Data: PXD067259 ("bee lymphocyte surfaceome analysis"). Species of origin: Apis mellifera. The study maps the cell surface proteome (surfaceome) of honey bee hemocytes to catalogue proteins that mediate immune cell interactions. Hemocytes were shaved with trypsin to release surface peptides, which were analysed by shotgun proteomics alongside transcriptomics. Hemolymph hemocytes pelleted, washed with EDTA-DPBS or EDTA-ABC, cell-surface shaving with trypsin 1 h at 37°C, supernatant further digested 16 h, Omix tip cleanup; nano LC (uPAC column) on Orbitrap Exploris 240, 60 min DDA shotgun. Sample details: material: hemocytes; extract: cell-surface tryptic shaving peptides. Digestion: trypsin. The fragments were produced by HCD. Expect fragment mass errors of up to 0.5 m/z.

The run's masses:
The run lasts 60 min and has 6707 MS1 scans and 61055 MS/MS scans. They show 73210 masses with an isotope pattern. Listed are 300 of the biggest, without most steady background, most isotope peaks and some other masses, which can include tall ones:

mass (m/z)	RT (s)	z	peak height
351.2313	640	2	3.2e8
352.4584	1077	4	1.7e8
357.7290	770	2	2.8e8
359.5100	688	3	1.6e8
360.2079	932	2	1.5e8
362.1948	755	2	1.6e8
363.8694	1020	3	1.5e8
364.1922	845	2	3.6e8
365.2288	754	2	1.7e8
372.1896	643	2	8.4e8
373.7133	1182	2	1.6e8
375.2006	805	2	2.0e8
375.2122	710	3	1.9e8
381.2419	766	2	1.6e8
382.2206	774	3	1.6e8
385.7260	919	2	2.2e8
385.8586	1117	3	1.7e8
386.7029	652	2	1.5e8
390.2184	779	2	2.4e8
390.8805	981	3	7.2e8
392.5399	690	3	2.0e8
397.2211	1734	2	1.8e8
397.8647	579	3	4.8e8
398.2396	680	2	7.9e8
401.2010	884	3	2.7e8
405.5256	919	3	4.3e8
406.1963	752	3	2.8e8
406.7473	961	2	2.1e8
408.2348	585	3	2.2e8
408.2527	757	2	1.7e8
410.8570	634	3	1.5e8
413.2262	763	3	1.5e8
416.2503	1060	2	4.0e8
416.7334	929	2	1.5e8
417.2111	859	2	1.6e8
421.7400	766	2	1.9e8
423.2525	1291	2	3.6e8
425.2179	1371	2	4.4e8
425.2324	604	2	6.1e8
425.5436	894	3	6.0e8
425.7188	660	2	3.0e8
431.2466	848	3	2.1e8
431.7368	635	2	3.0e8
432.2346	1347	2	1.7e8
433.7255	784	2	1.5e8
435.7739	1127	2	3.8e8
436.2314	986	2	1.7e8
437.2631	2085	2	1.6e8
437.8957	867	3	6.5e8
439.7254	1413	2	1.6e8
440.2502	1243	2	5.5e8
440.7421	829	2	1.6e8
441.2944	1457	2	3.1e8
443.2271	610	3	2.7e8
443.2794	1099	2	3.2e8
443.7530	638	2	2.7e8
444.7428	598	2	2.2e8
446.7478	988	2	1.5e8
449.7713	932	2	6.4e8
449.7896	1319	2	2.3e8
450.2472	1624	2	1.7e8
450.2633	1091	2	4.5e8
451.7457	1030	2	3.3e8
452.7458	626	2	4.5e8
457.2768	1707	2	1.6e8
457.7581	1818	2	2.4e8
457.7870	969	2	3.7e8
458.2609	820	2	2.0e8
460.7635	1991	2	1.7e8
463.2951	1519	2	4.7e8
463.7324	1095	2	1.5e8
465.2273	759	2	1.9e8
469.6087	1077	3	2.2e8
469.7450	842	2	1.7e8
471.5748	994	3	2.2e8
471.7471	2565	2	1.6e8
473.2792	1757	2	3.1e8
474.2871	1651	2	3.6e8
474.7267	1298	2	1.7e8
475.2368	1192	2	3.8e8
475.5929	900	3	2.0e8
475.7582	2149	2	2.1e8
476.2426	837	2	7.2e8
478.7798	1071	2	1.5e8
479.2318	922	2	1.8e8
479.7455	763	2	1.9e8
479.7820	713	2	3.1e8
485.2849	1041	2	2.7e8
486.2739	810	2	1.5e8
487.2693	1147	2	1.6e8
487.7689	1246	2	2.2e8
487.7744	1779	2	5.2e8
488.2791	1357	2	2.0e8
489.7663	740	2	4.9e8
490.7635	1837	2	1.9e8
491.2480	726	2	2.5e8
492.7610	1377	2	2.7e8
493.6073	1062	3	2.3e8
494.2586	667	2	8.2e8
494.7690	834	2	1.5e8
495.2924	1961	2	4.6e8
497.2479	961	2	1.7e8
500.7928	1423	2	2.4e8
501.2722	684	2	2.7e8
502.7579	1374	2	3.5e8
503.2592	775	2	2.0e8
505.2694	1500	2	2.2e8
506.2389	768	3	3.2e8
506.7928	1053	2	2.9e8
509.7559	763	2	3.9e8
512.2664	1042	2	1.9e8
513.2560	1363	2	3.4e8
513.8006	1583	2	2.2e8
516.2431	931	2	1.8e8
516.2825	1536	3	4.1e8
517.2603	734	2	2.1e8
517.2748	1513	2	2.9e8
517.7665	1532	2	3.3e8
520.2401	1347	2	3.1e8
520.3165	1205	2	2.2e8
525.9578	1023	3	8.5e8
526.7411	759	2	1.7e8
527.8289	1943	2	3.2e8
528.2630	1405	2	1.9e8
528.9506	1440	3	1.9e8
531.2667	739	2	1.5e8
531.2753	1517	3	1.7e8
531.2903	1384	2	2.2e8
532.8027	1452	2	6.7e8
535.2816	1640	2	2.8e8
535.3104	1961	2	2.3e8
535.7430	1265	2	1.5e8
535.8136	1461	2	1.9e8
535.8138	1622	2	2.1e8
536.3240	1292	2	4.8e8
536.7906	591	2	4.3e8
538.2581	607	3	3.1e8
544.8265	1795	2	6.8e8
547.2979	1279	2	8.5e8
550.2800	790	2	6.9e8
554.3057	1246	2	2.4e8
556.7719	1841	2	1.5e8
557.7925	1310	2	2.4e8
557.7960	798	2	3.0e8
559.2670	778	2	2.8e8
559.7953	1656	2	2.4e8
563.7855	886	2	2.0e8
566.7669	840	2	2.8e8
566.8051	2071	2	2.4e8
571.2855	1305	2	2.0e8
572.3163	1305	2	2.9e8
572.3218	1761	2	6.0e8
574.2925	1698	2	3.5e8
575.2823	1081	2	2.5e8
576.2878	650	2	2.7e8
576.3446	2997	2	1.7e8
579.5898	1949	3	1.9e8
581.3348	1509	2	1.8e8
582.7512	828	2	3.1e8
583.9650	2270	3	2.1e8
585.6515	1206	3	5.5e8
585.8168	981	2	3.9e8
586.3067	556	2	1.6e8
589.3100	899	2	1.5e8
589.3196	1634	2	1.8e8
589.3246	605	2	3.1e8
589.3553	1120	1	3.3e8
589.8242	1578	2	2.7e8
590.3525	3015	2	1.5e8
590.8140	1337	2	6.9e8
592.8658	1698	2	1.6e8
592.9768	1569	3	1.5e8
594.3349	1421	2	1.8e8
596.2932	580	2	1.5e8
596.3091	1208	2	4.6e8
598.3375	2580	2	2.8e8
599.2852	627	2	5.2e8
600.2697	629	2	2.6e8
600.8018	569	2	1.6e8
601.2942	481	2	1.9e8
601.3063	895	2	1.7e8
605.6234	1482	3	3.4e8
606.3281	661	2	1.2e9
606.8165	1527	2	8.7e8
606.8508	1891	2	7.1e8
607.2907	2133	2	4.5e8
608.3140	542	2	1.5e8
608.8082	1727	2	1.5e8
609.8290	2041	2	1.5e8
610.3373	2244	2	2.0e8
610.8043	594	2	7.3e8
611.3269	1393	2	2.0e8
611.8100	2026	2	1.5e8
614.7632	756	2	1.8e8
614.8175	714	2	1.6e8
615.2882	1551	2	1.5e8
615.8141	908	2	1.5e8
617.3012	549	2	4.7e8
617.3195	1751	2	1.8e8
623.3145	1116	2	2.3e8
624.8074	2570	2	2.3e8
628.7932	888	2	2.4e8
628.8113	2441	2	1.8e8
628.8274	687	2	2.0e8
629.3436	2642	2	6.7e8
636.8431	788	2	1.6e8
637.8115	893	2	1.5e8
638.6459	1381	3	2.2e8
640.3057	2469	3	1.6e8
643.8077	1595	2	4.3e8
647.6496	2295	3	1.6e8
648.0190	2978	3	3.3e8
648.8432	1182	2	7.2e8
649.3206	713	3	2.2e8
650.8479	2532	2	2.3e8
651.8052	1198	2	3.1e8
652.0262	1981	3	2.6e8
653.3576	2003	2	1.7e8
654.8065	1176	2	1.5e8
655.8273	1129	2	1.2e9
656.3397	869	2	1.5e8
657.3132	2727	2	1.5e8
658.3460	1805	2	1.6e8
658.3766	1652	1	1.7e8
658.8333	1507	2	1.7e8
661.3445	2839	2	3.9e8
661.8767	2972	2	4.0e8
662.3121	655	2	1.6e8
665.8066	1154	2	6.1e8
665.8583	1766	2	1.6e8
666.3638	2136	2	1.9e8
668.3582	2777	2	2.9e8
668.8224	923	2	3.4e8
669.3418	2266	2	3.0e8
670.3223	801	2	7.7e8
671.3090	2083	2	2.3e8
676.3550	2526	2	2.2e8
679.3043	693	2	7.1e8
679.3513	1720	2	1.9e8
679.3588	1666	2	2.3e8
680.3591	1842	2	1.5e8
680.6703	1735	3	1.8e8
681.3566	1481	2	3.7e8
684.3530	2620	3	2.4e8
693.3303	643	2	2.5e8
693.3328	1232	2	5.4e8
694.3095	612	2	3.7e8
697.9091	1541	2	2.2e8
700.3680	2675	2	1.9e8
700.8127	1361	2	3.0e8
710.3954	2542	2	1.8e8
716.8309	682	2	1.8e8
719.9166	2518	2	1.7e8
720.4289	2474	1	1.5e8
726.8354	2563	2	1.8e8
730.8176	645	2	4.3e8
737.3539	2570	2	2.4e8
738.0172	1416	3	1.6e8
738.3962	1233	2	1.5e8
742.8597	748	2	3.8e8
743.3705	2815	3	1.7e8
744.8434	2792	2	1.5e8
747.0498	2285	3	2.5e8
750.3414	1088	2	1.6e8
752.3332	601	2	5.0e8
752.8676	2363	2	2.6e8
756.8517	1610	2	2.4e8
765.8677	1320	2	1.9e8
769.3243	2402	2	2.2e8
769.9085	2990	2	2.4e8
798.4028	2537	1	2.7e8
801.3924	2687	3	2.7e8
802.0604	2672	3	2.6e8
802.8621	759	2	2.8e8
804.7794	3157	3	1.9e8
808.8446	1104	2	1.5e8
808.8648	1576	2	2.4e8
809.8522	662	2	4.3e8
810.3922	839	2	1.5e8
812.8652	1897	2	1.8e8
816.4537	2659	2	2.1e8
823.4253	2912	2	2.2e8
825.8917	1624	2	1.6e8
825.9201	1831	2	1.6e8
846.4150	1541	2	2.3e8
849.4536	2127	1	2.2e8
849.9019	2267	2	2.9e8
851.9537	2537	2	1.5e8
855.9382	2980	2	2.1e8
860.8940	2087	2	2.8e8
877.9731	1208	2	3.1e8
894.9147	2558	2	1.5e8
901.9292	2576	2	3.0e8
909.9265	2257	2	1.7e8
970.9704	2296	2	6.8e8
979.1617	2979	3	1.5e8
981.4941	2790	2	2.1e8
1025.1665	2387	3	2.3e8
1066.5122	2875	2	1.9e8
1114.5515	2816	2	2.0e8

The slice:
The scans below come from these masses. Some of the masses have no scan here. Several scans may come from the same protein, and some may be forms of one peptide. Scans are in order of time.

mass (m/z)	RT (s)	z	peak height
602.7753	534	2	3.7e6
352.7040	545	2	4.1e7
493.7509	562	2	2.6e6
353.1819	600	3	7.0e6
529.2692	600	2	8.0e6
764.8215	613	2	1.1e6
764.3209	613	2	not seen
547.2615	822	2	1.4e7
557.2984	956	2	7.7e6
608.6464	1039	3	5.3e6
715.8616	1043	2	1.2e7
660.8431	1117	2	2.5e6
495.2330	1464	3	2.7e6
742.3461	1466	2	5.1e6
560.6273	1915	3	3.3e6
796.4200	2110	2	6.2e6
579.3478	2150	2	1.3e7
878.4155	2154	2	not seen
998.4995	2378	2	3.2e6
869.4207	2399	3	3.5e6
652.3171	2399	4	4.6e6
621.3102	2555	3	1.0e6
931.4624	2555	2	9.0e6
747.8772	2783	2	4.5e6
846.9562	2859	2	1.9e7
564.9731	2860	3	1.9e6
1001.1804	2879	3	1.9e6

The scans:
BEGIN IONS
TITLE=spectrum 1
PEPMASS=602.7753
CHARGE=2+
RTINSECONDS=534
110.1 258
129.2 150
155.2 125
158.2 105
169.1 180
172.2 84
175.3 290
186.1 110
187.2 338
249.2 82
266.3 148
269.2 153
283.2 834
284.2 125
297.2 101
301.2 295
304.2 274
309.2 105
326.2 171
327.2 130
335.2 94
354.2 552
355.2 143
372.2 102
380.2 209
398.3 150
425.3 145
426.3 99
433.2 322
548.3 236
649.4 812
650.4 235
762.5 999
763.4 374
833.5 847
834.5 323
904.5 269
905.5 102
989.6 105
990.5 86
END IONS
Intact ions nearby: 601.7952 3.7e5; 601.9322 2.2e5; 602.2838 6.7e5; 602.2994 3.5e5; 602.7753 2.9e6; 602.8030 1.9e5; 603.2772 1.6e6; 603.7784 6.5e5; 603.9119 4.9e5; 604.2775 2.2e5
Ion assignments: y_1 175.3, y_2 304.2, y_3 433.2, y_4 548.3, y_5 649.4, y_6 762.5, y_7 833.5, y_8 904.5, b_2 187.2, b_3 301.2, b_4 372.2, y_1-NH3 158.2, b_2-H2O 169.1, b_3-H2O 283.2, b_4-H2O 354.2, b_5-H2O 425.3, y_5 iso1 650.4, y_6 iso1 763.4, y_7 iso1 834.5, y_8 iso1 905.5
Top candidate: EGNAALTDEER
Confidence in the match: near certain
Source protein: Enolase-phosphatase E1 (LOC411809, A0A7M7L4F2)

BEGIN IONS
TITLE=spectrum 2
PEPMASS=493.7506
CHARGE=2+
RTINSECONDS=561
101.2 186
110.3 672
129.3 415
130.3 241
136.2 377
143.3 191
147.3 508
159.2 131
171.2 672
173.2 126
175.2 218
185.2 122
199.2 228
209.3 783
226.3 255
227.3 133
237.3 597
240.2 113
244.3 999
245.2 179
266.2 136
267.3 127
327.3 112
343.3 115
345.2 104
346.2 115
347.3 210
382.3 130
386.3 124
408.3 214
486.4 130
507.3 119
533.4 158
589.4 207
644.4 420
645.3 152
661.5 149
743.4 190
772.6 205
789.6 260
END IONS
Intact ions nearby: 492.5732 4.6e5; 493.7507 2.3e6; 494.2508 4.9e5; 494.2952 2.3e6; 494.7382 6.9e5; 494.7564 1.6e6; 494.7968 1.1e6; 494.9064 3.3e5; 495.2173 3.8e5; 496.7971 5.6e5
Ion assignments: y_1 147.3, y_2 244.3, y_3 343.3, b_2 237.3, b_5 644.4, b_6 743.4, y_2-H2O 226.3, b_3-H2O 382.3, a_2 209.3, immonium Y 136.2, b_5 iso1 645.3
Top candidate: HVYEDVPK
Confidence in the match: near certain
Source protein: Enolase-phosphatase E1 (LOC411809, A0A7M7L4F2)

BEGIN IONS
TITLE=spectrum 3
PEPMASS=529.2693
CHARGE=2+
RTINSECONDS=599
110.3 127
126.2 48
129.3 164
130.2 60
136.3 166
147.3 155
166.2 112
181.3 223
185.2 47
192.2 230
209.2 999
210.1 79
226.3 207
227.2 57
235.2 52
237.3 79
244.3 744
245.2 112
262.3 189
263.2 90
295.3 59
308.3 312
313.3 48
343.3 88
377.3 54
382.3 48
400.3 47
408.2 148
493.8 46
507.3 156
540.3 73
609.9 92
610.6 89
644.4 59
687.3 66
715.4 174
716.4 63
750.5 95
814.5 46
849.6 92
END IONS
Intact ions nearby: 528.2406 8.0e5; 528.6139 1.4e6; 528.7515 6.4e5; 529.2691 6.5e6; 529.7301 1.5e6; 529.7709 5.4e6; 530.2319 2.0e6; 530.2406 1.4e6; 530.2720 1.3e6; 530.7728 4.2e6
Compared with scan 2, the neutral mass is about 71.04 Da heavier. Shared peaks include scan 2's y_1, y_2 and y_3. Shifted by that mass: that scan's b_2 to 308.3 (b_3 here), b_5 to 715.4 (b_6 here), b_6 to 814.5 (b_7 here).
Ion assignments: y_1 147.3, y_2 244.3, y_3 343.3, y_6 750.5, y_7 849.6, y_8^2 493.8, b_2 209.2, b_3 308.3, b_6 715.4, b_7 814.5, y_2-H2O 226.3, b_2-NH3 192.2, a_2 181.3, a_6 687.3, immonium H 110.3, immonium Y 136.3, b_6 iso1 716.4
Top candidate: AHVYEDVPK
Confidence in the match: near certain
Source protein: Enolase-phosphatase E1 (LOC411809, A0A7M7L4F2)

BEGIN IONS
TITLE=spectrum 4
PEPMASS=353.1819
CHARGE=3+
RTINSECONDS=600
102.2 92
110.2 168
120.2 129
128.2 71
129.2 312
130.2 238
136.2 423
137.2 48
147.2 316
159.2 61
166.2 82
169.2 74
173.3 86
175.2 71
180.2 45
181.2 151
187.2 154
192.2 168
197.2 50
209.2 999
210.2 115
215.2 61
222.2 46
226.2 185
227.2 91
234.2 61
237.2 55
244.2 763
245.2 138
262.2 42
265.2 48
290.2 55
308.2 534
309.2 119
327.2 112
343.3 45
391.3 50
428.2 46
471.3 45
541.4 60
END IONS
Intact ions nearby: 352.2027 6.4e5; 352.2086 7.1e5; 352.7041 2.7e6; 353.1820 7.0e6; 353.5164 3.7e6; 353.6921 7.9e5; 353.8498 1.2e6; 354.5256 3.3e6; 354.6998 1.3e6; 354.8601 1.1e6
The same neutral mass as scan 3, in a different charge state and at about the same time. Recurring here: scan 3's b_2, b_3, y_1, y_2 and y_3.
Ion assignments: y_1 147.2, y_2 244.2, y_3 343.3, b_2 209.2, b_3 308.2, b_4 471.3, y_1-H2O 129.2, y_2-H2O 226.2, b_3-H2O 290.2, a_2 181.2, immonium H 110.2, immonium Y 136.2
Top candidate: AHVYEDVPK
Confidence in the match: near certain
Source protein: Enolase-phosphatase E1 (LOC411809, A0A7M7L4F2)

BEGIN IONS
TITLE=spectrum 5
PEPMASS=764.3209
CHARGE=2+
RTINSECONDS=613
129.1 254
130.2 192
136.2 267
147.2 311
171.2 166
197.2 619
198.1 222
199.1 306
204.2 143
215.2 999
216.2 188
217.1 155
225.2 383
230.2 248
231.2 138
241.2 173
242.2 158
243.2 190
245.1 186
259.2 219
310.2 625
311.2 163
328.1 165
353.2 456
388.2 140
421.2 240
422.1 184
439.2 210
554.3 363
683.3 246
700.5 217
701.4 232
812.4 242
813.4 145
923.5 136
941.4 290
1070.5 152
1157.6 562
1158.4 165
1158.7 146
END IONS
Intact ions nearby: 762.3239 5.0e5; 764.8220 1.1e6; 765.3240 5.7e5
Ion assignments: y_1 147.2, y_2 310.2, y_3 439.2, y_4 554.3, y_5 683.3, y_6 812.4, y_7 941.4, y_8 1070.5, y_9 1157.6, b_2 243.2, y_1-H2O 129.1, y_3-H2O 421.2, y_7-H2O 923.5, b_2-H2O 225.2, b_3-H2O 353.2, a_2 215.2, immonium Y 136.2, y_6 iso1 813.4, y_9 iso1 1158.4
Top candidate: ELQSEEEEDEYK
Confidence in the match: near certain
Source protein: Sialin (LOC552293, A0A7M7L2G0)

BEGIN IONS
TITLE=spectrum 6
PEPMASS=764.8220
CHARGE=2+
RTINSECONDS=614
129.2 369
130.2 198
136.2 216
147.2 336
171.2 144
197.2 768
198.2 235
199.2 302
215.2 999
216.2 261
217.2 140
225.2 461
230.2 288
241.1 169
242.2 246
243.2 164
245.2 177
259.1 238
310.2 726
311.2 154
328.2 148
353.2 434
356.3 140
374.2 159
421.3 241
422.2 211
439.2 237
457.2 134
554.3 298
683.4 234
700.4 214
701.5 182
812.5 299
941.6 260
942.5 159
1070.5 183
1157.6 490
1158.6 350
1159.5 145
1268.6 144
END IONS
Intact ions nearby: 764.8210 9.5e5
Ion assignments: y_1 147.2, y_2 310.2, y_3 439.2, y_4 554.3, y_5 683.4, y_6 812.5, y_7 941.6, y_8 1070.5, y_9 1157.6, b_2 243.2, y_1-H2O 129.2, y_3-H2O 421.3, y_10-NH3 1268.6, b_2-H2O 225.2, b_3-H2O 353.2, a_2 215.2, immonium Y 136.2, y_7 iso1 942.5, y_9 iso1 1158.6
Top candidate: ELQSEEEEDEYK picked at isotope +1
Confidence in the match: near certain
Source protein: Sialin (LOC552293, A0A7M7L2G0)

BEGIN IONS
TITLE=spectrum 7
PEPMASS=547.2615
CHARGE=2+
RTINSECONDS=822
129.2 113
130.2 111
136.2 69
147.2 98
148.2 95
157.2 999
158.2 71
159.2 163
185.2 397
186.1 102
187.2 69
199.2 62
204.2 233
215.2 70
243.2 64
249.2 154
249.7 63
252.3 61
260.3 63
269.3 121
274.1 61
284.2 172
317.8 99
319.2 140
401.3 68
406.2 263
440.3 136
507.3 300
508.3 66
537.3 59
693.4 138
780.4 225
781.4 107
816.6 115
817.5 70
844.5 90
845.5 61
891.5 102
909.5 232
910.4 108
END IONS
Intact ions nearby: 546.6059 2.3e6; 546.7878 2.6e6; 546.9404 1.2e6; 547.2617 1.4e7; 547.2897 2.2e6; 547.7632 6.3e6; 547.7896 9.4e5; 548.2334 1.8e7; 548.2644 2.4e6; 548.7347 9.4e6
Ion assignments: y_1 147.2, y_2 204.2, y_3 319.2, y_4 406.2, y_5 507.3, y_6 693.4, y_7 780.4, y_8 909.5, b_2 185.2, b_4 401.3, y_1-H2O 129.2, y_8-H2O 891.5, a_2 157.2, immonium W 159.2, y_5 iso1 508.3, y_7 iso1 781.4, y_8 iso1 910.4
Top candidate: ALESWTSDGK
Confidence in the match: near certain
Source protein: Enolase-phosphatase E1 (LOC411809, A0A7M7L4F2)

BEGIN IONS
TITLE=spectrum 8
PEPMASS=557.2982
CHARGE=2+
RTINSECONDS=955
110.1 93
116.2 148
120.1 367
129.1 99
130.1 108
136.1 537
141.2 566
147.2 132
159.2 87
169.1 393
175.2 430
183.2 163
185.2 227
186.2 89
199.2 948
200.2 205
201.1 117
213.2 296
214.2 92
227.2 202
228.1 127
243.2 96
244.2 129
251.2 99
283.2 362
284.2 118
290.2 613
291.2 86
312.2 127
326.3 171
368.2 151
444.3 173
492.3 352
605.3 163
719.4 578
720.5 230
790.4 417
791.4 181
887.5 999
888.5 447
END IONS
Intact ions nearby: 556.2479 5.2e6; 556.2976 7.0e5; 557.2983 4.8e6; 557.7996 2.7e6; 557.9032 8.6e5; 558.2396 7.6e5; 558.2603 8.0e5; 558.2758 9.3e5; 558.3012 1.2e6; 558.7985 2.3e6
Ion assignments: y_1 175.2, y_2 290.2, y_4 492.3, y_5 605.3, y_6 719.4, y_7 790.4, y_8 887.5, y_8^2 444.3, b_2 227.2, a_2 199.2, y_6 iso1 720.5, y_7 iso1 791.4, y_8 iso1 888.5
Top candidate: IIPANISDDR
Confidence in the match: near certain
Source protein: Adenylyl cyclase-associated protein 1 isoform X1 (LOC410158, A0A7M7R415)

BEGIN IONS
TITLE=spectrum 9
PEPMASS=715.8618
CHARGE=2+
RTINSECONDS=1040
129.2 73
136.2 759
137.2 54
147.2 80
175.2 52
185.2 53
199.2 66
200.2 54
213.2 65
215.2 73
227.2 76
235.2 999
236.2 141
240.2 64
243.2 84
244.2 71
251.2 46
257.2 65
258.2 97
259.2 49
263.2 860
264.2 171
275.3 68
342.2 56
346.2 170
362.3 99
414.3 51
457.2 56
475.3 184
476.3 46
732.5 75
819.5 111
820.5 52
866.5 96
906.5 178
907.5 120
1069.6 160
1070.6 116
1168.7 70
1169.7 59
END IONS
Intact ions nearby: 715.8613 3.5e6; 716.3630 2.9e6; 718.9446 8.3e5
Ion assignments: y_1 147.2, y_2 275.3, y_3 346.2, y_4 475.3, y_7 732.5, y_8 819.5, y_9 906.5, y_10 1069.6, y_11 1168.7, b_2 263.2, b_3 362.3, y_1-H2O 129.2, y_2-H2O 257.2, y_2-NH3 258.2, y_4-H2O 457.2, a_2 235.2, immonium Y 136.2, y_4 iso1 476.3, y_8 iso1 820.5, y_9 iso1 907.5, y_10 iso1 1070.6, y_11 iso1 1169.7
Top candidate: VYVYSSGSIEAQK
Confidence in the match: near certain
Source protein: Enolase-phosphatase E1 (LOC411809, A0A7M7L4F2)

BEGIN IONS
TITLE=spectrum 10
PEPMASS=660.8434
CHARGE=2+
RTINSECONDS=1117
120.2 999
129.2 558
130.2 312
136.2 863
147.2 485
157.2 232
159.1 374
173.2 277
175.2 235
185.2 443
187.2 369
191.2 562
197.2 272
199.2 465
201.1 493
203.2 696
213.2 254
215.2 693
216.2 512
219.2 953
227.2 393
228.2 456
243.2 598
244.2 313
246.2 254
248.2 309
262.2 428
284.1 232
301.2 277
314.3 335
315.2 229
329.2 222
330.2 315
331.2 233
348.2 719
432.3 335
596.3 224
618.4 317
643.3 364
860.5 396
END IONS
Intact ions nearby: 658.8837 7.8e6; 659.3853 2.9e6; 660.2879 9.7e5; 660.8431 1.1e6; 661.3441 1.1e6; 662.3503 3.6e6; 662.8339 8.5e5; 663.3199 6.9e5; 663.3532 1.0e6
Ion assignments: y_1 147.2, y_2 248.2, y_4 432.3, y_6 618.4, y_8 860.5, b_2 219.2, b_3 348.2, y_1-H2O 129.2, b_2-H2O 201.1, b_3-H2O 330.2, a_2 191.2
Top candidate: FAEINQGEAITK
Confidence in the match: near certain
Source protein: Adenylyl cyclase-associated protein 1 isoform X1 (LOC410158, A0A7M7R415)

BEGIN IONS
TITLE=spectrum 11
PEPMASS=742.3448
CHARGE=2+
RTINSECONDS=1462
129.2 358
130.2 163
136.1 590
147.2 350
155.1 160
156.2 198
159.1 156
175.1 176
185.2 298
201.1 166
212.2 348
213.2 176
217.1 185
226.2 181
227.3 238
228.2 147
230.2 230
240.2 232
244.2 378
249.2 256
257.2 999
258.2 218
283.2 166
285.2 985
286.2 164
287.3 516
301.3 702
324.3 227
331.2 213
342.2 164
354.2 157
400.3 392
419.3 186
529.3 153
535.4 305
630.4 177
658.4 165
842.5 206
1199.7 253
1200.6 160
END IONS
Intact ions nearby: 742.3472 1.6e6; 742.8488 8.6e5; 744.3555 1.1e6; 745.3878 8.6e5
Ion assignments: y_1 147.2, y_2 244.2, y_3 301.3, y_4 400.3, y_5 529.3, y_6 630.4, y_11 1199.7, b_2 285.2, y_1-H2O 129.2, y_2-H2O 226.2, y_2-NH3 227.3, y_3-H2O 283.2, b_3-H2O 354.2, a_2 257.2, immonium Y 136.1, y_11 iso1 1200.6
Top candidate: HFSGYFDTEVGPK
Confidence in the match: near certain
Source protein: Enolase-phosphatase E1 (LOC411809, A0A7M7L4F2)

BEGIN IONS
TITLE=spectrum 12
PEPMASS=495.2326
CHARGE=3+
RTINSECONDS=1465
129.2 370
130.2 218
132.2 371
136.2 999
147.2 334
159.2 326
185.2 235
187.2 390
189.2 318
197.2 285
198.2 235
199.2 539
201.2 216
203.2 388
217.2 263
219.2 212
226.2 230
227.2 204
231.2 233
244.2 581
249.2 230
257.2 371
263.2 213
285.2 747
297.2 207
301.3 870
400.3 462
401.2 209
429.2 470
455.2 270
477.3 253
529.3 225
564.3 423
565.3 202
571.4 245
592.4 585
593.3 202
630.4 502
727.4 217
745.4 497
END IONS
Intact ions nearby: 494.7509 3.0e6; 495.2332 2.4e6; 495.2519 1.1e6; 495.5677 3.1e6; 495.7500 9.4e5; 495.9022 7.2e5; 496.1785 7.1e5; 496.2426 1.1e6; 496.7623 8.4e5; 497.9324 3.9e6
Same neutral mass as scan 11, at another charge and at about the same time. The peaks in common include that scan's b_2, y_1, y_2, y_3, y_4, y_5 and y_6.
Ion assignments: y_1 147.2, y_2 244.2, y_3 301.3, y_4 400.3, y_5 529.3, y_6 630.4, y_7 745.4, b_2 285.2, b_4 429.2, y_1-H2O 129.2, y_2-H2O 226.2, a_2 257.2, b_5 or b_10^2 592.4, immonium Y 136.2
Top candidate: HFSGYFDTEVGPK
Confidence in the match: near certain
Source protein: Enolase-phosphatase E1 (LOC411809, A0A7M7L4F2)

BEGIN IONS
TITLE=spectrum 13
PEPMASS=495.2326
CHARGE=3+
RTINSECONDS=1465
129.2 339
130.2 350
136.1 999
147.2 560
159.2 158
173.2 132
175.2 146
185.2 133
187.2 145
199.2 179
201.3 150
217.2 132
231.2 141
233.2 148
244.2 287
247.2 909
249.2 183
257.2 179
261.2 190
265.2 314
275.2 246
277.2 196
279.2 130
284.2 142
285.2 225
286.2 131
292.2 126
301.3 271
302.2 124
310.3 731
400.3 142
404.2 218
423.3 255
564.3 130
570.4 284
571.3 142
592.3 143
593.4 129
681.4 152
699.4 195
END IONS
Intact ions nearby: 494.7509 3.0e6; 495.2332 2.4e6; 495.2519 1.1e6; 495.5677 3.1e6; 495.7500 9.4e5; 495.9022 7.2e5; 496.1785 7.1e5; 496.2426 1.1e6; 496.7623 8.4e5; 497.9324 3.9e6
Same precursor as scan 12 and at about the same time. Recurring here: that scan's b_2, y_1, y_2, y_3 and y_4.
Ion assignments: y_1 147.2, y_2 244.2, y_3 301.3, y_4 400.3, y_5^2 265.2, b_2 285.2, y_1-H2O 129.2, y_1-NH3 130.2, y_3-NH3 284.2, a_2 257.2, b_5 or b_10^2 592.3, immonium Y 136.1
Top candidate: HFSGYFDTEVGPK
Confidence in the match: near certain
Source protein: Enolase-phosphatase E1 (LOC411809, A0A7M7L4F2)

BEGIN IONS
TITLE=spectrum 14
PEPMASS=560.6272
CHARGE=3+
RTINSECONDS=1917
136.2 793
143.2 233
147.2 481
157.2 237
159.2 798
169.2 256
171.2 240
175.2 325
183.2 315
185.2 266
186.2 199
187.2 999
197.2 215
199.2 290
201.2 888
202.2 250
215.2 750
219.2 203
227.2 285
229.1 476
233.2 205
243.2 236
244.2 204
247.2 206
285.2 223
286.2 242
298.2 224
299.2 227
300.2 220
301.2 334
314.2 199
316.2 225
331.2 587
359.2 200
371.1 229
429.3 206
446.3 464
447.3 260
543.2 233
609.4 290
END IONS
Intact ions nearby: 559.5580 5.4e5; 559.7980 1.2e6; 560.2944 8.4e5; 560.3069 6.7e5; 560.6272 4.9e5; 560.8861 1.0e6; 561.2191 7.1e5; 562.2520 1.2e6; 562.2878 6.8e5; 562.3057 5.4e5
Ion assignments: nothing assigned
Top candidate: none found

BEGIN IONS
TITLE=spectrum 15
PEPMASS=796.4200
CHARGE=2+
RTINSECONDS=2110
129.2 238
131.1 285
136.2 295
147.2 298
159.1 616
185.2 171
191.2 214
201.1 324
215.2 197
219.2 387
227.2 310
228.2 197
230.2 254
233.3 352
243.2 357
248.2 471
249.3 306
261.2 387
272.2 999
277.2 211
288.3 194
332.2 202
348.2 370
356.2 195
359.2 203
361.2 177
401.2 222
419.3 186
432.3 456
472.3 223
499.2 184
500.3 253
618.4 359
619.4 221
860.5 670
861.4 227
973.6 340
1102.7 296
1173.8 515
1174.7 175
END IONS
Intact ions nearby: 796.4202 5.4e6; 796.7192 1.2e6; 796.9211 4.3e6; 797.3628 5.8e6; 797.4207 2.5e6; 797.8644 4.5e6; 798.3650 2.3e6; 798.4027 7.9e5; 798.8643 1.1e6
Compared with scan 10, this peptide measures about 271.15 Da heavier. Shared peaks include that scan's y_1, y_2, y_4, y_6 and y_8. Moved by the same mass: scan 10's b_3 to 619.4 (b_6 here).
Ion assignments: y_1 147.2, y_2 248.2, y_3 361.2, y_4 432.3, y_6 618.4, y_8 860.5, y_9 973.6, y_10 1102.7, y_11 1173.8, b_2 159.1, b_3 272.2, b_4 419.3, b_6 619.4, y_1-H2O 129.2, y_2-H2O 230.2, b_4-H2O 401.2, b_5-H2O 472.3, a_2 131.1, y_8 iso1 861.4, y_11 iso1 1174.7
Top candidate: SALFAEINQGEAITK
Confidence in the match: near certain
Source protein: Adenylyl cyclase-associated protein 1 isoform X1 (LOC410158, A0A7M7R415)

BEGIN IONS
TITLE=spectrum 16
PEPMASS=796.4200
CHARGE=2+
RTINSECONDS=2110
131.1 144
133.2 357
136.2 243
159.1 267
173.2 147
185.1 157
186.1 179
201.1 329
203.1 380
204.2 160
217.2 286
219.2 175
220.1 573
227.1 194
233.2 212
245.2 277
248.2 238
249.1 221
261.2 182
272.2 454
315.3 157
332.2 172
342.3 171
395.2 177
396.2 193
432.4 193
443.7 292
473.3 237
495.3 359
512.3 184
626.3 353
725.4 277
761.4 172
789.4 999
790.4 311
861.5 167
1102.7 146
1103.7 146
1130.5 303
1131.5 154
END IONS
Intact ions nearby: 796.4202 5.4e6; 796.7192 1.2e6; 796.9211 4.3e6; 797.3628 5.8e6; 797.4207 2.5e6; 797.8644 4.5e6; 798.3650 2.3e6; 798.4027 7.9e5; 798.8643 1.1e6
The same precursor as scan 15 and at about the same time. Recurring here: that scan's b_2, b_3, y_2, y_4 and y_10.
Ion assignments: y_2 248.2, y_4 432.4, y_10 1102.7, b_2 159.1, b_3 272.2, a_2 131.1
Top candidate: SALFAEINQGEAITK
Confidence in the match: very likely
Source protein: Adenylyl cyclase-associated protein 1 isoform X1 (LOC410158, A0A7M7R415)

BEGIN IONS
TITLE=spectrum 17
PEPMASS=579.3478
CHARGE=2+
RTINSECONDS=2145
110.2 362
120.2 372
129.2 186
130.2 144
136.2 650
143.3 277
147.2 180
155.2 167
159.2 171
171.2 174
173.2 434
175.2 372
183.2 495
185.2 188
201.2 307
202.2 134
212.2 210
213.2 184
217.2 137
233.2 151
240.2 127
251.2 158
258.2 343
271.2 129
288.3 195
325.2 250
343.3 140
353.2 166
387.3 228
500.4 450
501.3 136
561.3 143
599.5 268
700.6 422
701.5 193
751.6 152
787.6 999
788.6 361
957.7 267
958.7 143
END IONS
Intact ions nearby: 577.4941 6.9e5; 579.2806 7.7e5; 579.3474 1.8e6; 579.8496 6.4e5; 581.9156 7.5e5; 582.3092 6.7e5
Ion assignments: y_1 175.2, y_2 288.3, y_3 387.3, y_4 500.4, y_5 599.5, y_6 700.6, y_7 787.6, y_9 957.7, b_2 201.2, b_3 258.2, y_2-NH3 271.2, b_2-H2O 183.2, b_3-H2O 240.2, b_4-H2O 353.2, a_2 173.2, a_4 343.3, y_4 iso1 501.3, y_6 iso1 701.5, y_7 iso1 788.6, y_9 iso1 958.7
Top candidate: EAGLSTVIVLR
Confidence in the match: near certain
Source protein: Enolase-phosphatase E1 (LOC411809, A0A7M7L4F2)

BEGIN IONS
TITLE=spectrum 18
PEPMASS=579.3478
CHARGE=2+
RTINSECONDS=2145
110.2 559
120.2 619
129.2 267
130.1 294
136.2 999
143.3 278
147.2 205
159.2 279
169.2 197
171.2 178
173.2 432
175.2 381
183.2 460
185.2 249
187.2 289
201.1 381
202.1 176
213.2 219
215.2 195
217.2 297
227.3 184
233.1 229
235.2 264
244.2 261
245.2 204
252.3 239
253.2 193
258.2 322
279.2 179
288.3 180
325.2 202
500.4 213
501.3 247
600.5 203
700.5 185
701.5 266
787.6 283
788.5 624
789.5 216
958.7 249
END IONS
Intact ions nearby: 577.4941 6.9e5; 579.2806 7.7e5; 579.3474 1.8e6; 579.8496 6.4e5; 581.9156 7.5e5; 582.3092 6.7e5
Same precursor as scan 17 and at about the same time. The peaks in common include that scan's b_2, b_3, y_1, y_2, y_4, y_6 and y_7.
Ion assignments: y_1 175.2, y_2 288.3, y_4 500.4, y_6 700.5, y_7 787.6, b_2 201.1, b_3 258.2, b_2-H2O 183.2, a_2 173.2
Top candidate: EAGLSTVIVLR
Confidence in the match: near certain
Source protein: Enolase-phosphatase E1 (LOC411809, A0A7M7L4F2)

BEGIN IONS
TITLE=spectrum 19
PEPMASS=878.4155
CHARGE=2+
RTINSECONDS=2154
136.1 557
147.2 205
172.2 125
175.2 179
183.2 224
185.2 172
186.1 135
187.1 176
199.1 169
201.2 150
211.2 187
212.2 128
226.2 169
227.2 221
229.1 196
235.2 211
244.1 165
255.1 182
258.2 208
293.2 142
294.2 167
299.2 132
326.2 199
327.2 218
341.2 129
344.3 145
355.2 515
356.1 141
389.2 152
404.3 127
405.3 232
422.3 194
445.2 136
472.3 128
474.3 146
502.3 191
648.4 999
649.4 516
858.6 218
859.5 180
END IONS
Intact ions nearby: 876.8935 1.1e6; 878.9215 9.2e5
Ion assignments: y_1 147.2, y_2 294.2, y_3 422.3, y_5 648.4, y_7 858.6, b_2 172.2, b_3 229.1, b_4 344.3, y_3-H2O 404.3, y_3-NH3 405.3, b_4-H2O 326.2, b_4-NH3 327.2, a_3 201.2, immonium Y 136.1, y_5 iso1 649.4
Top candidate: GNGDYVEYPIPEQFK
Confidence in the match: very likely
Source protein: Adenylyl cyclase-associated protein 1 isoform X1 (LOC410158, A0A7M7R415)

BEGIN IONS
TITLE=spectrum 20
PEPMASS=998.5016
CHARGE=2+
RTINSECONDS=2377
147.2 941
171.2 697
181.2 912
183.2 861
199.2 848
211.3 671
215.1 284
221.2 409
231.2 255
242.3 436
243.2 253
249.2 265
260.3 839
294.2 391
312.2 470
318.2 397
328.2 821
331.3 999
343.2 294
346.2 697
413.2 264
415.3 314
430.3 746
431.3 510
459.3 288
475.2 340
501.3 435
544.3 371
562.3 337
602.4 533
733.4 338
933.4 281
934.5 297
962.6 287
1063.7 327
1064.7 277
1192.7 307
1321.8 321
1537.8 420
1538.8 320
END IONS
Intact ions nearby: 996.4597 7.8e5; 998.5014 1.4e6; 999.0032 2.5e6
Ion assignments: y_1 147.2, y_2 260.3, y_3 331.3, y_4 430.3, y_5 501.3, y_6 602.4, y_7 733.4, y_9 962.6, y_10 1063.7, y_11 1192.7, y_12 1321.8, y_14 1537.8, b_2 211.3, b_3 312.2, b_4 459.3, b_8 933.4, y_2-H2O 242.3, y_4-NH3 413.2, b_3-H2O 294.2, a_2 183.2, y_10 iso1 1064.7, y_14 iso1 1538.8
Top candidate: IPTFSEEETTQMTAVAIK
Confidence in the match: near certain
Source protein: Sialin (LOC552293, A0A7M7L2G0)

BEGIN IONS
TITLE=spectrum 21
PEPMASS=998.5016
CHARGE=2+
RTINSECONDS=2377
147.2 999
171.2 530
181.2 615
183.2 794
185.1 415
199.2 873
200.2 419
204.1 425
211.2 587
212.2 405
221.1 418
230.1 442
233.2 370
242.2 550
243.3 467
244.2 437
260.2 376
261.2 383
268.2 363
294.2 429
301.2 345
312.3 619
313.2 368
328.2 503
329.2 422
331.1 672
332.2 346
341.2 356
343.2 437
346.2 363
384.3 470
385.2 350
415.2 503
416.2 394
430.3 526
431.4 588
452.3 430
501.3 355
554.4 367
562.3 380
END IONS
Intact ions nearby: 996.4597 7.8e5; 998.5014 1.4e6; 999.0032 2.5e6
The same precursor as scan 20 and at about the same time. Shared peaks include that scan's b_2, b_3, y_1, y_2, y_4 and y_5.
Ion assignments: y_1 147.2, y_2 260.2, y_4 430.3, y_5 501.3, b_2 211.2, b_3 312.3, y_2-H2O 242.2, b_3-H2O 294.2, a_2 183.2
Top candidate: IPTFSEEETTQMTAVAIK
Confidence in the match: very likely
Source protein: Sialin (LOC552293, A0A7M7L2G0)

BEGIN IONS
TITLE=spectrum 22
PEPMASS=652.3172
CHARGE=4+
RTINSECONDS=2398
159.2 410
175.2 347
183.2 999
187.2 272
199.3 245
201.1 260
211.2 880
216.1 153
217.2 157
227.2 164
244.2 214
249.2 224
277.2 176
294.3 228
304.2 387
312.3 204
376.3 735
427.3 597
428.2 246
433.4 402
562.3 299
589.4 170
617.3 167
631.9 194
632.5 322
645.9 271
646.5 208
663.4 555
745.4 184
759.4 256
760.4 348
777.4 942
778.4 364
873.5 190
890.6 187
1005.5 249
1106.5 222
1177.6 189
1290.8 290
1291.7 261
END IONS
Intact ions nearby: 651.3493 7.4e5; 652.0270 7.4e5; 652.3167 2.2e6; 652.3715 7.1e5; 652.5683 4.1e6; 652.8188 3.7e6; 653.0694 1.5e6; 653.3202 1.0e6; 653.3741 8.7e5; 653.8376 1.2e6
Ion assignments: y_1 175.2, y_2 304.2, y_3 433.4, y_3^2 217.2, y_4 562.3, y_5 663.4, y_6 777.4, y_7 890.6, y_8 1005.5, y_9 1106.5, b_2 244.2, b_3^2 187.2, b_5 617.3, b_6 745.4, b_10 1177.6, b_11 1290.8, b_11^2 645.9, y_6-H2O 759.4, y_6-NH3 760.4, y_7-NH3 873.5, b_2-NH3 227.2, a_2 216.1, b_10^2 or a_5 589.4, y_6 iso1 778.4, b_11 iso1 1291.7
Top candidate: KDEEDKIDGFIPITDINTEEER
Confidence in the match: near certain
Source protein: Enolase-phosphatase E1 (LOC411809, A0A7M7L4F2)

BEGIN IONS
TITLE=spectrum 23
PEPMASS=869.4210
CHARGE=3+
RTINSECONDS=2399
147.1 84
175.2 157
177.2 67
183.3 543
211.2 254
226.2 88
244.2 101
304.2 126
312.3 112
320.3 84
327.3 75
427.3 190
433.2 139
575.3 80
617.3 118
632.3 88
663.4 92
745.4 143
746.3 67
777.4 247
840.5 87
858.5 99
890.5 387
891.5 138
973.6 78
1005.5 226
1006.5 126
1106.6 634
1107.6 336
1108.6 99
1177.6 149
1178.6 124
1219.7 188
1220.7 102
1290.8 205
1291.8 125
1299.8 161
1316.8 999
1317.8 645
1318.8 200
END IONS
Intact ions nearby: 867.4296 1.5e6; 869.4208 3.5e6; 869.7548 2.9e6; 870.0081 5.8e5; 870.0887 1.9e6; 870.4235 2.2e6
Same neutral mass as scan 22, in a different charge state and at about the same time. The peaks in common include that scan's y_1, y_2, y_3, y_5, y_6, y_7, y_8 and y_9.
Ion assignments: y_1 175.2, y_2 304.2, y_3 433.2, y_5 663.4, y_6 777.4, y_7 890.5, y_8 1005.5, y_9 1106.6, y_10 1219.7, y_11 1316.8, b_2 244.2, b_5 617.3, b_6 745.4, b_7 858.5, b_8 973.6, b_10 1177.6, b_11 1290.8, b_2-H2O 226.2, b_7-H2O 840.5, b_6 iso1 746.3, y_7 iso1 891.5, y_8 iso1 1006.5, y_9 iso1 1107.6, b_10 iso1 1178.6, y_10 iso1 1220.7, b_11 iso1 1291.8, y_11 iso1 1317.8
Top candidate: KDEEDKIDGFIPITDINTEEER
Confidence in the match: near certain
Source protein: Enolase-phosphatase E1 (LOC411809, A0A7M7L4F2)

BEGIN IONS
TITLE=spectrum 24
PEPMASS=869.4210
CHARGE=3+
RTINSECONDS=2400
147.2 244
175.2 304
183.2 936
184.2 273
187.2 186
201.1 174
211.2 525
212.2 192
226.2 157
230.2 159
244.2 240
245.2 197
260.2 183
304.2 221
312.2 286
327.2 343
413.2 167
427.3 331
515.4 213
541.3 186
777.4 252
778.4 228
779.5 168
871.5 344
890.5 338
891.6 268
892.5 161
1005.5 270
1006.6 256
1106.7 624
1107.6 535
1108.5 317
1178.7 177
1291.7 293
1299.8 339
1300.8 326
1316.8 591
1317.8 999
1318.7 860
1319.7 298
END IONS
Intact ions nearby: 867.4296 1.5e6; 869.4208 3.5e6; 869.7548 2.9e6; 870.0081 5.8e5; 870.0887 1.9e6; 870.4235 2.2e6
The same precursor as scan 23 and at about the same time. Recurring here: that scan's b_2, y_1, y_2, y_6, y_7, y_8, y_9 and y_11.
Ion assignments: y_1 175.2, y_2 304.2, y_6 777.4, y_7 890.5, y_8 1005.5, y_9 1106.7, y_11 1316.8, b_2 244.2, b_3^2 187.2, b_2-H2O 226.2, y_9 iso1 1107.6
Top candidate: KDEEDKIDGFIPITDINTEEER
Confidence in the match: very likely
Source protein: Enolase-phosphatase E1 (LOC411809, A0A7M7L4F2)

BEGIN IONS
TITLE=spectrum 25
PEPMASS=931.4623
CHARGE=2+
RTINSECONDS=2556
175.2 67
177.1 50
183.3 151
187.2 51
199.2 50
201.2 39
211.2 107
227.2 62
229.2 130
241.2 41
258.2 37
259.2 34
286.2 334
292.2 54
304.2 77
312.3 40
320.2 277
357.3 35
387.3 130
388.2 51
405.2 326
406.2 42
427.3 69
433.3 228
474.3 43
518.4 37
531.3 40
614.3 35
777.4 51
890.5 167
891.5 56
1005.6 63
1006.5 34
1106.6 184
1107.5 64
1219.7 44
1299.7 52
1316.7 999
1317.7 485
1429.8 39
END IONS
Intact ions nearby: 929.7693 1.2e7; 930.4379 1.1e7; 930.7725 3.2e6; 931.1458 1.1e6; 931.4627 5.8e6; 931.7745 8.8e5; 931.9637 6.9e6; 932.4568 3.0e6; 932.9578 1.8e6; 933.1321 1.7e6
Against scan 22, this peptide measures about 744.33 Da lighter. Shared peaks include that scan's y_1, y_2, y_6, y_7, y_8 and y_9.
Ion assignments: y_1 175.2, y_2 304.2, y_6 777.4, y_7 890.5, y_8 1005.6, y_9 1106.6, y_10 1219.7, y_11 1316.7, b_2 229.2, b_3 286.2, y_11-NH3 1299.7, b_2-H2O 211.2, a_2 201.2, a_3 258.2, a_4 405.2, a_5 518.4, y_3 or b_4 433.3, y_7 iso1 891.5, y_8 iso1 1006.5, y_9 iso1 1107.5, y_11 iso1 1317.7
Top candidate: IDGFIPITDINTEEER
Confidence in the match: near certain
Source protein: Enolase-phosphatase E1 (LOC411809, A0A7M7L4F2)

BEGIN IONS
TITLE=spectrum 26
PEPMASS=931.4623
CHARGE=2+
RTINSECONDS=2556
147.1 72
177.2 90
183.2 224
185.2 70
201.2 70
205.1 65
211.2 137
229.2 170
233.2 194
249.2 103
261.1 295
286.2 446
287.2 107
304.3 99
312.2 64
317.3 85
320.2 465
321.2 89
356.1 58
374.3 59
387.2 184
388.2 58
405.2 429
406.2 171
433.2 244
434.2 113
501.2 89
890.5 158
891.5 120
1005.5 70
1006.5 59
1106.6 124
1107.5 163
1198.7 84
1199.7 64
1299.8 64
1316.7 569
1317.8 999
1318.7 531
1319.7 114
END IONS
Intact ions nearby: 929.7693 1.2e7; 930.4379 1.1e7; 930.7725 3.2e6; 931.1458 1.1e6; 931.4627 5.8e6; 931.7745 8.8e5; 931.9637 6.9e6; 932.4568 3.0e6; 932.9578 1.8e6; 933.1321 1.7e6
Same precursor as scan 25 and at about the same time. Shared peaks include that scan's b_2, b_3, y_2, y_7, y_8, y_9 and y_11.
Ion assignments: y_2 304.3, y_7 890.5, y_8 1005.5, y_9 1106.6, y_11 1316.7, b_2 229.2, b_3 286.2, b_2-H2O 211.2, a_2 201.2, a_4 405.2, y_3 or b_4 433.2
Top candidate: IDGFIPITDINTEEER
Confidence in the match: near certain
Source protein: Enolase-phosphatase E1 (LOC411809, A0A7M7L4F2)

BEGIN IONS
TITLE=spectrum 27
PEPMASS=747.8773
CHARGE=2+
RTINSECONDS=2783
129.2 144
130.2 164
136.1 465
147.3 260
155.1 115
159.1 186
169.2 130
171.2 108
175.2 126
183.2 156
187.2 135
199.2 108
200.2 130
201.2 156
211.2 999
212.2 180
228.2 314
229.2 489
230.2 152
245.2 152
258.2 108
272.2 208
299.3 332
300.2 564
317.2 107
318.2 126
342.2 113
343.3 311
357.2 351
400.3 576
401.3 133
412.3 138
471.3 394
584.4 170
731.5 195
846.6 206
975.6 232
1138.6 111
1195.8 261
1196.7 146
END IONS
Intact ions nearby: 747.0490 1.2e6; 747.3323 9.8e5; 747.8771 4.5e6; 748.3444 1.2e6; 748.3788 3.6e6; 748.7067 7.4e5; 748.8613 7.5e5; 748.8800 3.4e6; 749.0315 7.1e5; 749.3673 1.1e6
Ion assignments: y_1 147.3, y_3 343.3, y_4 400.3, y_5 471.3, y_6 584.4, y_7 731.5, y_8 846.6, y_9 975.6, y_10 1138.6, y_11 1195.8, b_2 229.2, b_3 300.2, b_4 357.2, y_1-H2O 129.2, y_2-H2O 228.2, b_2-H2O 211.2, a_2 201.2, a_3 272.2, b_1 or y_1-NH3 130.2, immonium Y 136.1, y_4 iso1 401.3, y_11 iso1 1196.7
Top candidate: [Acetyl]-SVAGYEDFLAGPVK
Confidence in the match: near certain
Source protein: Adenylyl cyclase-associated protein 1 isoform X1 (LOC410158, A0A7M7R415)

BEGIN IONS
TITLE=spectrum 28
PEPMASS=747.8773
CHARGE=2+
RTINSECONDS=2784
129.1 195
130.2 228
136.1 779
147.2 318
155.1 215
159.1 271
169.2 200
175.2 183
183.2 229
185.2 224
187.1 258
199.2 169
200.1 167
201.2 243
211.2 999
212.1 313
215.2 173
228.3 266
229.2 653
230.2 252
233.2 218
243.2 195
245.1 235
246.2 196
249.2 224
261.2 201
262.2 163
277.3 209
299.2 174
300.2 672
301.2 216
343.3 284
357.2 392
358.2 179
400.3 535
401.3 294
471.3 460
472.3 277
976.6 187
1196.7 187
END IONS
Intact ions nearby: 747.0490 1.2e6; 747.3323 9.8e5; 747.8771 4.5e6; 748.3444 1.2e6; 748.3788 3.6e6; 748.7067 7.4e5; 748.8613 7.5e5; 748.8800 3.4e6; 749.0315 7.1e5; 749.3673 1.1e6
The same precursor as scan 27 and at about the same time. The peaks in common include scan 27's b_2, b_3, b_4, y_1, y_3, y_4 and y_5.
Ion assignments: y_1 147.2, y_2 246.2, y_3 343.3, y_4 400.3, y_5 471.3, b_2 229.2, b_3 300.2, b_4 357.2, y_1-H2O 129.1, y_2-H2O 228.3, b_2-H2O 211.2, a_2 201.2, b_1 or y_1-NH3 130.2, immonium Y 136.1
Top candidate: [Acetyl]-SVAGYEDFLAGPVK
Confidence in the match: near certain
Source protein: Adenylyl cyclase-associated protein 1 isoform X1 (LOC410158, A0A7M7R415)

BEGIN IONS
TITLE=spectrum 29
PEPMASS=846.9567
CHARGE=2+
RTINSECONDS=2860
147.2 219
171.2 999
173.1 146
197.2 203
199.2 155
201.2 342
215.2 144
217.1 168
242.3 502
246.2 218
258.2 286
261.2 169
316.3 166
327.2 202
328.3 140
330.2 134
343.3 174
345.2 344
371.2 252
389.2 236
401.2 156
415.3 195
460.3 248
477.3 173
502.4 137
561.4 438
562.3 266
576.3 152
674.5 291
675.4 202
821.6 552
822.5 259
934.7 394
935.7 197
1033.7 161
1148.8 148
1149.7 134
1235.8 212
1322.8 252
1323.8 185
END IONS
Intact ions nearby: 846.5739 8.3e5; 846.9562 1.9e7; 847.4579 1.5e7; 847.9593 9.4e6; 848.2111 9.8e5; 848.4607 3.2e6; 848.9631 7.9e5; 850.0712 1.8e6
Ion assignments: y_1 147.2, y_2 246.2, y_3 345.2, y_4 460.3, y_5 561.4, y_6 674.5, y_7 821.6, y_8 934.7, y_9 1033.7, y_10 1148.8, y_11 1235.8, y_12 1322.8, b_2 171.2, b_3 242.3, b_4 371.2, y_3-H2O 327.2, a_4 343.3, y_7 iso1 822.5, y_8 iso1 935.7, y_10 iso1 1149.7, y_12 iso1 1323.8
Top candidate: IGAESSDVIFLTDVVK
Confidence in the match: near certain
Source protein: Enolase-phosphatase E1 (LOC411809, A0A7M7L4F2)

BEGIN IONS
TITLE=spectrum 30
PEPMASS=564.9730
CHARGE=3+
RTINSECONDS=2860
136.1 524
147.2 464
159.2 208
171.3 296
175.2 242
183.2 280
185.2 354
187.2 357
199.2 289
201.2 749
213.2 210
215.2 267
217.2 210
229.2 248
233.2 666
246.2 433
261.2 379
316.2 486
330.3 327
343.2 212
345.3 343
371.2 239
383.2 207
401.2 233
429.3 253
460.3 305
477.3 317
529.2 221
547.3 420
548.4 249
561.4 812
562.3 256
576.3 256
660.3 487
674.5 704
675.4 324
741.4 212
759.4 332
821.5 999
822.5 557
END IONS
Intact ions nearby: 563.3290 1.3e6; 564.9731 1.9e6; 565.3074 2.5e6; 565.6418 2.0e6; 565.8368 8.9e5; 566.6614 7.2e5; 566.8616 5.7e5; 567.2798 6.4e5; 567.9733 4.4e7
Same neutral mass as scan 29, at another charge and at about the same time. Recurring here: that scan's b_4, y_1, y_2, y_3, y_4, y_5, y_6 and y_7.
Ion assignments: y_1 147.2, y_2 246.2, y_3 345.3, y_4 460.3, y_5 561.4, y_6 674.5, y_7 821.5, b_2 171.3, b_4 371.2, b_7 660.3, b_8 759.4, y_2-NH3 229.2, b_8-H2O 741.4, a_4 343.2, y_5 iso1 562.3, y_6 iso1 675.4, y_7 iso1 822.5
Top candidate: IGAESSDVIFLTDVVK
Confidence in the match: near certain
Source protein: Enolase-phosphatase E1 (LOC411809, A0A7M7L4F2)

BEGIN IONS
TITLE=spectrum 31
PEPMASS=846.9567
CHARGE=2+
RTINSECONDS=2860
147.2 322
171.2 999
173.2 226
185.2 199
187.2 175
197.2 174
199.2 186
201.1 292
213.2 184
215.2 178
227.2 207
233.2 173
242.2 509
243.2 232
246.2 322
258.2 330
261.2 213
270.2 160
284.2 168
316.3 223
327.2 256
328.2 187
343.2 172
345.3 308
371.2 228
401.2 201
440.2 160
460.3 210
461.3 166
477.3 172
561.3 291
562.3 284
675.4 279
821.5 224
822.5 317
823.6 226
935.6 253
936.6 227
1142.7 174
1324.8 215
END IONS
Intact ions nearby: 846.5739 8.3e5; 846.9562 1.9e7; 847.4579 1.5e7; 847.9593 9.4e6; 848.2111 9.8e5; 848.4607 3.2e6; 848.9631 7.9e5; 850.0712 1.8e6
The same precursor as scan 29 and at about the same time. The peaks in common include that scan's b_3, b_4, y_1, y_2, y_3, y_4, y_5 and y_7.
Ion assignments: y_1 147.2, y_2 246.2, y_3 345.3, y_4 460.3, y_5 561.3, y_7 821.5, b_2 171.2, b_3 242.2, b_4 371.2, y_3-H2O 327.2, b_5-H2O 440.2, a_4 343.2
Top candidate: IGAESSDVIFLTDVVK
Confidence in the match: near certain
Source protein: Enolase-phosphatase E1 (LOC411809, A0A7M7L4F2)

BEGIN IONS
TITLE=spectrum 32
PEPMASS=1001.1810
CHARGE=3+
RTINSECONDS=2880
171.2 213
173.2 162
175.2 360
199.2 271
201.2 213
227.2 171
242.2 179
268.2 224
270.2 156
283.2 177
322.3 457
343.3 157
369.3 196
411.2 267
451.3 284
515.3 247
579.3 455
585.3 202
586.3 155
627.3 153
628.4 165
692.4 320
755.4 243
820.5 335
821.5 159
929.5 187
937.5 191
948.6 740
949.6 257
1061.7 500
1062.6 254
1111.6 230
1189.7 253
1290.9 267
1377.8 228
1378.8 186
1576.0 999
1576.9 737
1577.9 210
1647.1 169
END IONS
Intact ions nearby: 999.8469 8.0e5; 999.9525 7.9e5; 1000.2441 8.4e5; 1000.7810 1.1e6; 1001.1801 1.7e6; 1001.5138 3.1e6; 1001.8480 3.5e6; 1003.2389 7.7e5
Ion assignments: y_2 322.3, y_3 451.3, y_4 579.3, y_5 692.4, y_6 820.5, y_7 948.6, y_8 1061.7, y_9 1189.7, y_10 1290.9, y_11 1377.8, y_13 1576.0, y_14 1647.1, b_4 343.3, b_6 585.3, b_9 929.5, b_11-H2O 1111.6, y_1 or b_2 175.2, y_6 iso1 821.5, y_7 iso1 949.6, y_8 iso1 1062.6, y_11 iso1 1378.8, y_13 iso1 1576.9
Top candidate: SSPANQSEQISLLAPTSTQIQQIQEFR
Confidence in the match: near certain
Source protein: Adenylyl cyclase-associated protein 1 isoform X1 (LOC410158, A0A7M7R415)

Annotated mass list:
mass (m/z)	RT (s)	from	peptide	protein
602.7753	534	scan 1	EGNAALTDEER	Enolase-phosphatase E1 (A0A7M7L4F2)
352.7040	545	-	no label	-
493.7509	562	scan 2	HVYEDVPK	Enolase-phosphatase E1 (A0A7M7L4F2)
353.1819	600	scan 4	AHVYEDVPK	Enolase-phosphatase E1 (A0A7M7L4F2)
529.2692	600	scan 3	AHVYEDVPK	Enolase-phosphatase E1 (A0A7M7L4F2)
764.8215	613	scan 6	ELQSEEEEDEYK picked at isotope +1	Sialin (A0A7M7L2G0)
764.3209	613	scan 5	ELQSEEEEDEYK	Sialin (A0A7M7L2G0)
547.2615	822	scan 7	ALESWTSDGK	Enolase-phosphatase E1 (A0A7M7L4F2)
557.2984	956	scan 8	IIPANISDDR	Adenylyl cyclase-associated protein 1 isoform X1 (A0A7M7R415)
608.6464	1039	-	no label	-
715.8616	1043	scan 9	VYVYSSGSIEAQK	Enolase-phosphatase E1 (A0A7M7L4F2)
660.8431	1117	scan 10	FAEINQGEAITK	Adenylyl cyclase-associated protein 1 isoform X1 (A0A7M7R415)
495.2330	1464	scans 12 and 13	HFSGYFDTEVGPK	Enolase-phosphatase E1 (A0A7M7L4F2)
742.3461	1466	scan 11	HFSGYFDTEVGPK	Enolase-phosphatase E1 (A0A7M7L4F2)
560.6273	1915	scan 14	no label	-
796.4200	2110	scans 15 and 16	SALFAEINQGEAITK	Adenylyl cyclase-associated protein 1 isoform X1 (A0A7M7R415)
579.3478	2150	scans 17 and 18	EAGLSTVIVLR	Enolase-phosphatase E1 (A0A7M7L4F2)
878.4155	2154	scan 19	GNGDYVEYPIPEQFK	Adenylyl cyclase-associated protein 1 isoform X1 (A0A7M7R415)
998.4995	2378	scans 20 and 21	IPTFSEEETTQMTAVAIK	Sialin (A0A7M7L2G0)
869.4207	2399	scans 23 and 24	KDEEDKIDGFIPITDINTEEER	Enolase-phosphatase E1 (A0A7M7L4F2)
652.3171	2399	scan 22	KDEEDKIDGFIPITDINTEEER	Enolase-phosphatase E1 (A0A7M7L4F2)
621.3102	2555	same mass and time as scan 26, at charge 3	IDGFIPITDINTEEER	Enolase-phosphatase E1 (A0A7M7L4F2)
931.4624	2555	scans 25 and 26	IDGFIPITDINTEEER	Enolase-phosphatase E1 (A0A7M7L4F2)
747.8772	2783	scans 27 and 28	[Acetyl]-SVAGYEDFLAGPVK	Adenylyl cyclase-associated protein 1 isoform X1 (A0A7M7R415)
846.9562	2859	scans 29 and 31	IGAESSDVIFLTDVVK	Enolase-phosphatase E1 (A0A7M7L4F2)
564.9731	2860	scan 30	IGAESSDVIFLTDVVK	Enolase-phosphatase E1 (A0A7M7L4F2)
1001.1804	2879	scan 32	SSPANQSEQISLLAPTSTQIQQIQEFR	Adenylyl cyclase-associated protein 1 isoform X1 (A0A7M7R415)

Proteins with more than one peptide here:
- Scans 1, 2, 3, 4, 7, 9, 11, 12, 13, 17, 18, 22, 23, 24, 25, 26, 29, 30 and 31: 10 peptides of Enolase-phosphatase E1 (LOC411809, A0A7M7L4F2). These scans cover residues 72-93, 132-150, 152-164, 178-190, 203-218 and 225-246 of its 743 residues.
- Scans 5, 6, 20 and 21: 2 peptides of Sialin (LOC552293, A0A7M7L2G0). These scans cover residues 470-499 of its 504 residues.
- Scans 8, 10, 15, 16, 19, 27, 28 and 32: 6 peptides of Adenylyl cyclase-associated protein 1 isoform X1 (LOC410158, A0A7M7R415). These scans cover residues 370-383, 421-447, 558-582 and 755-769 of its 786 residues.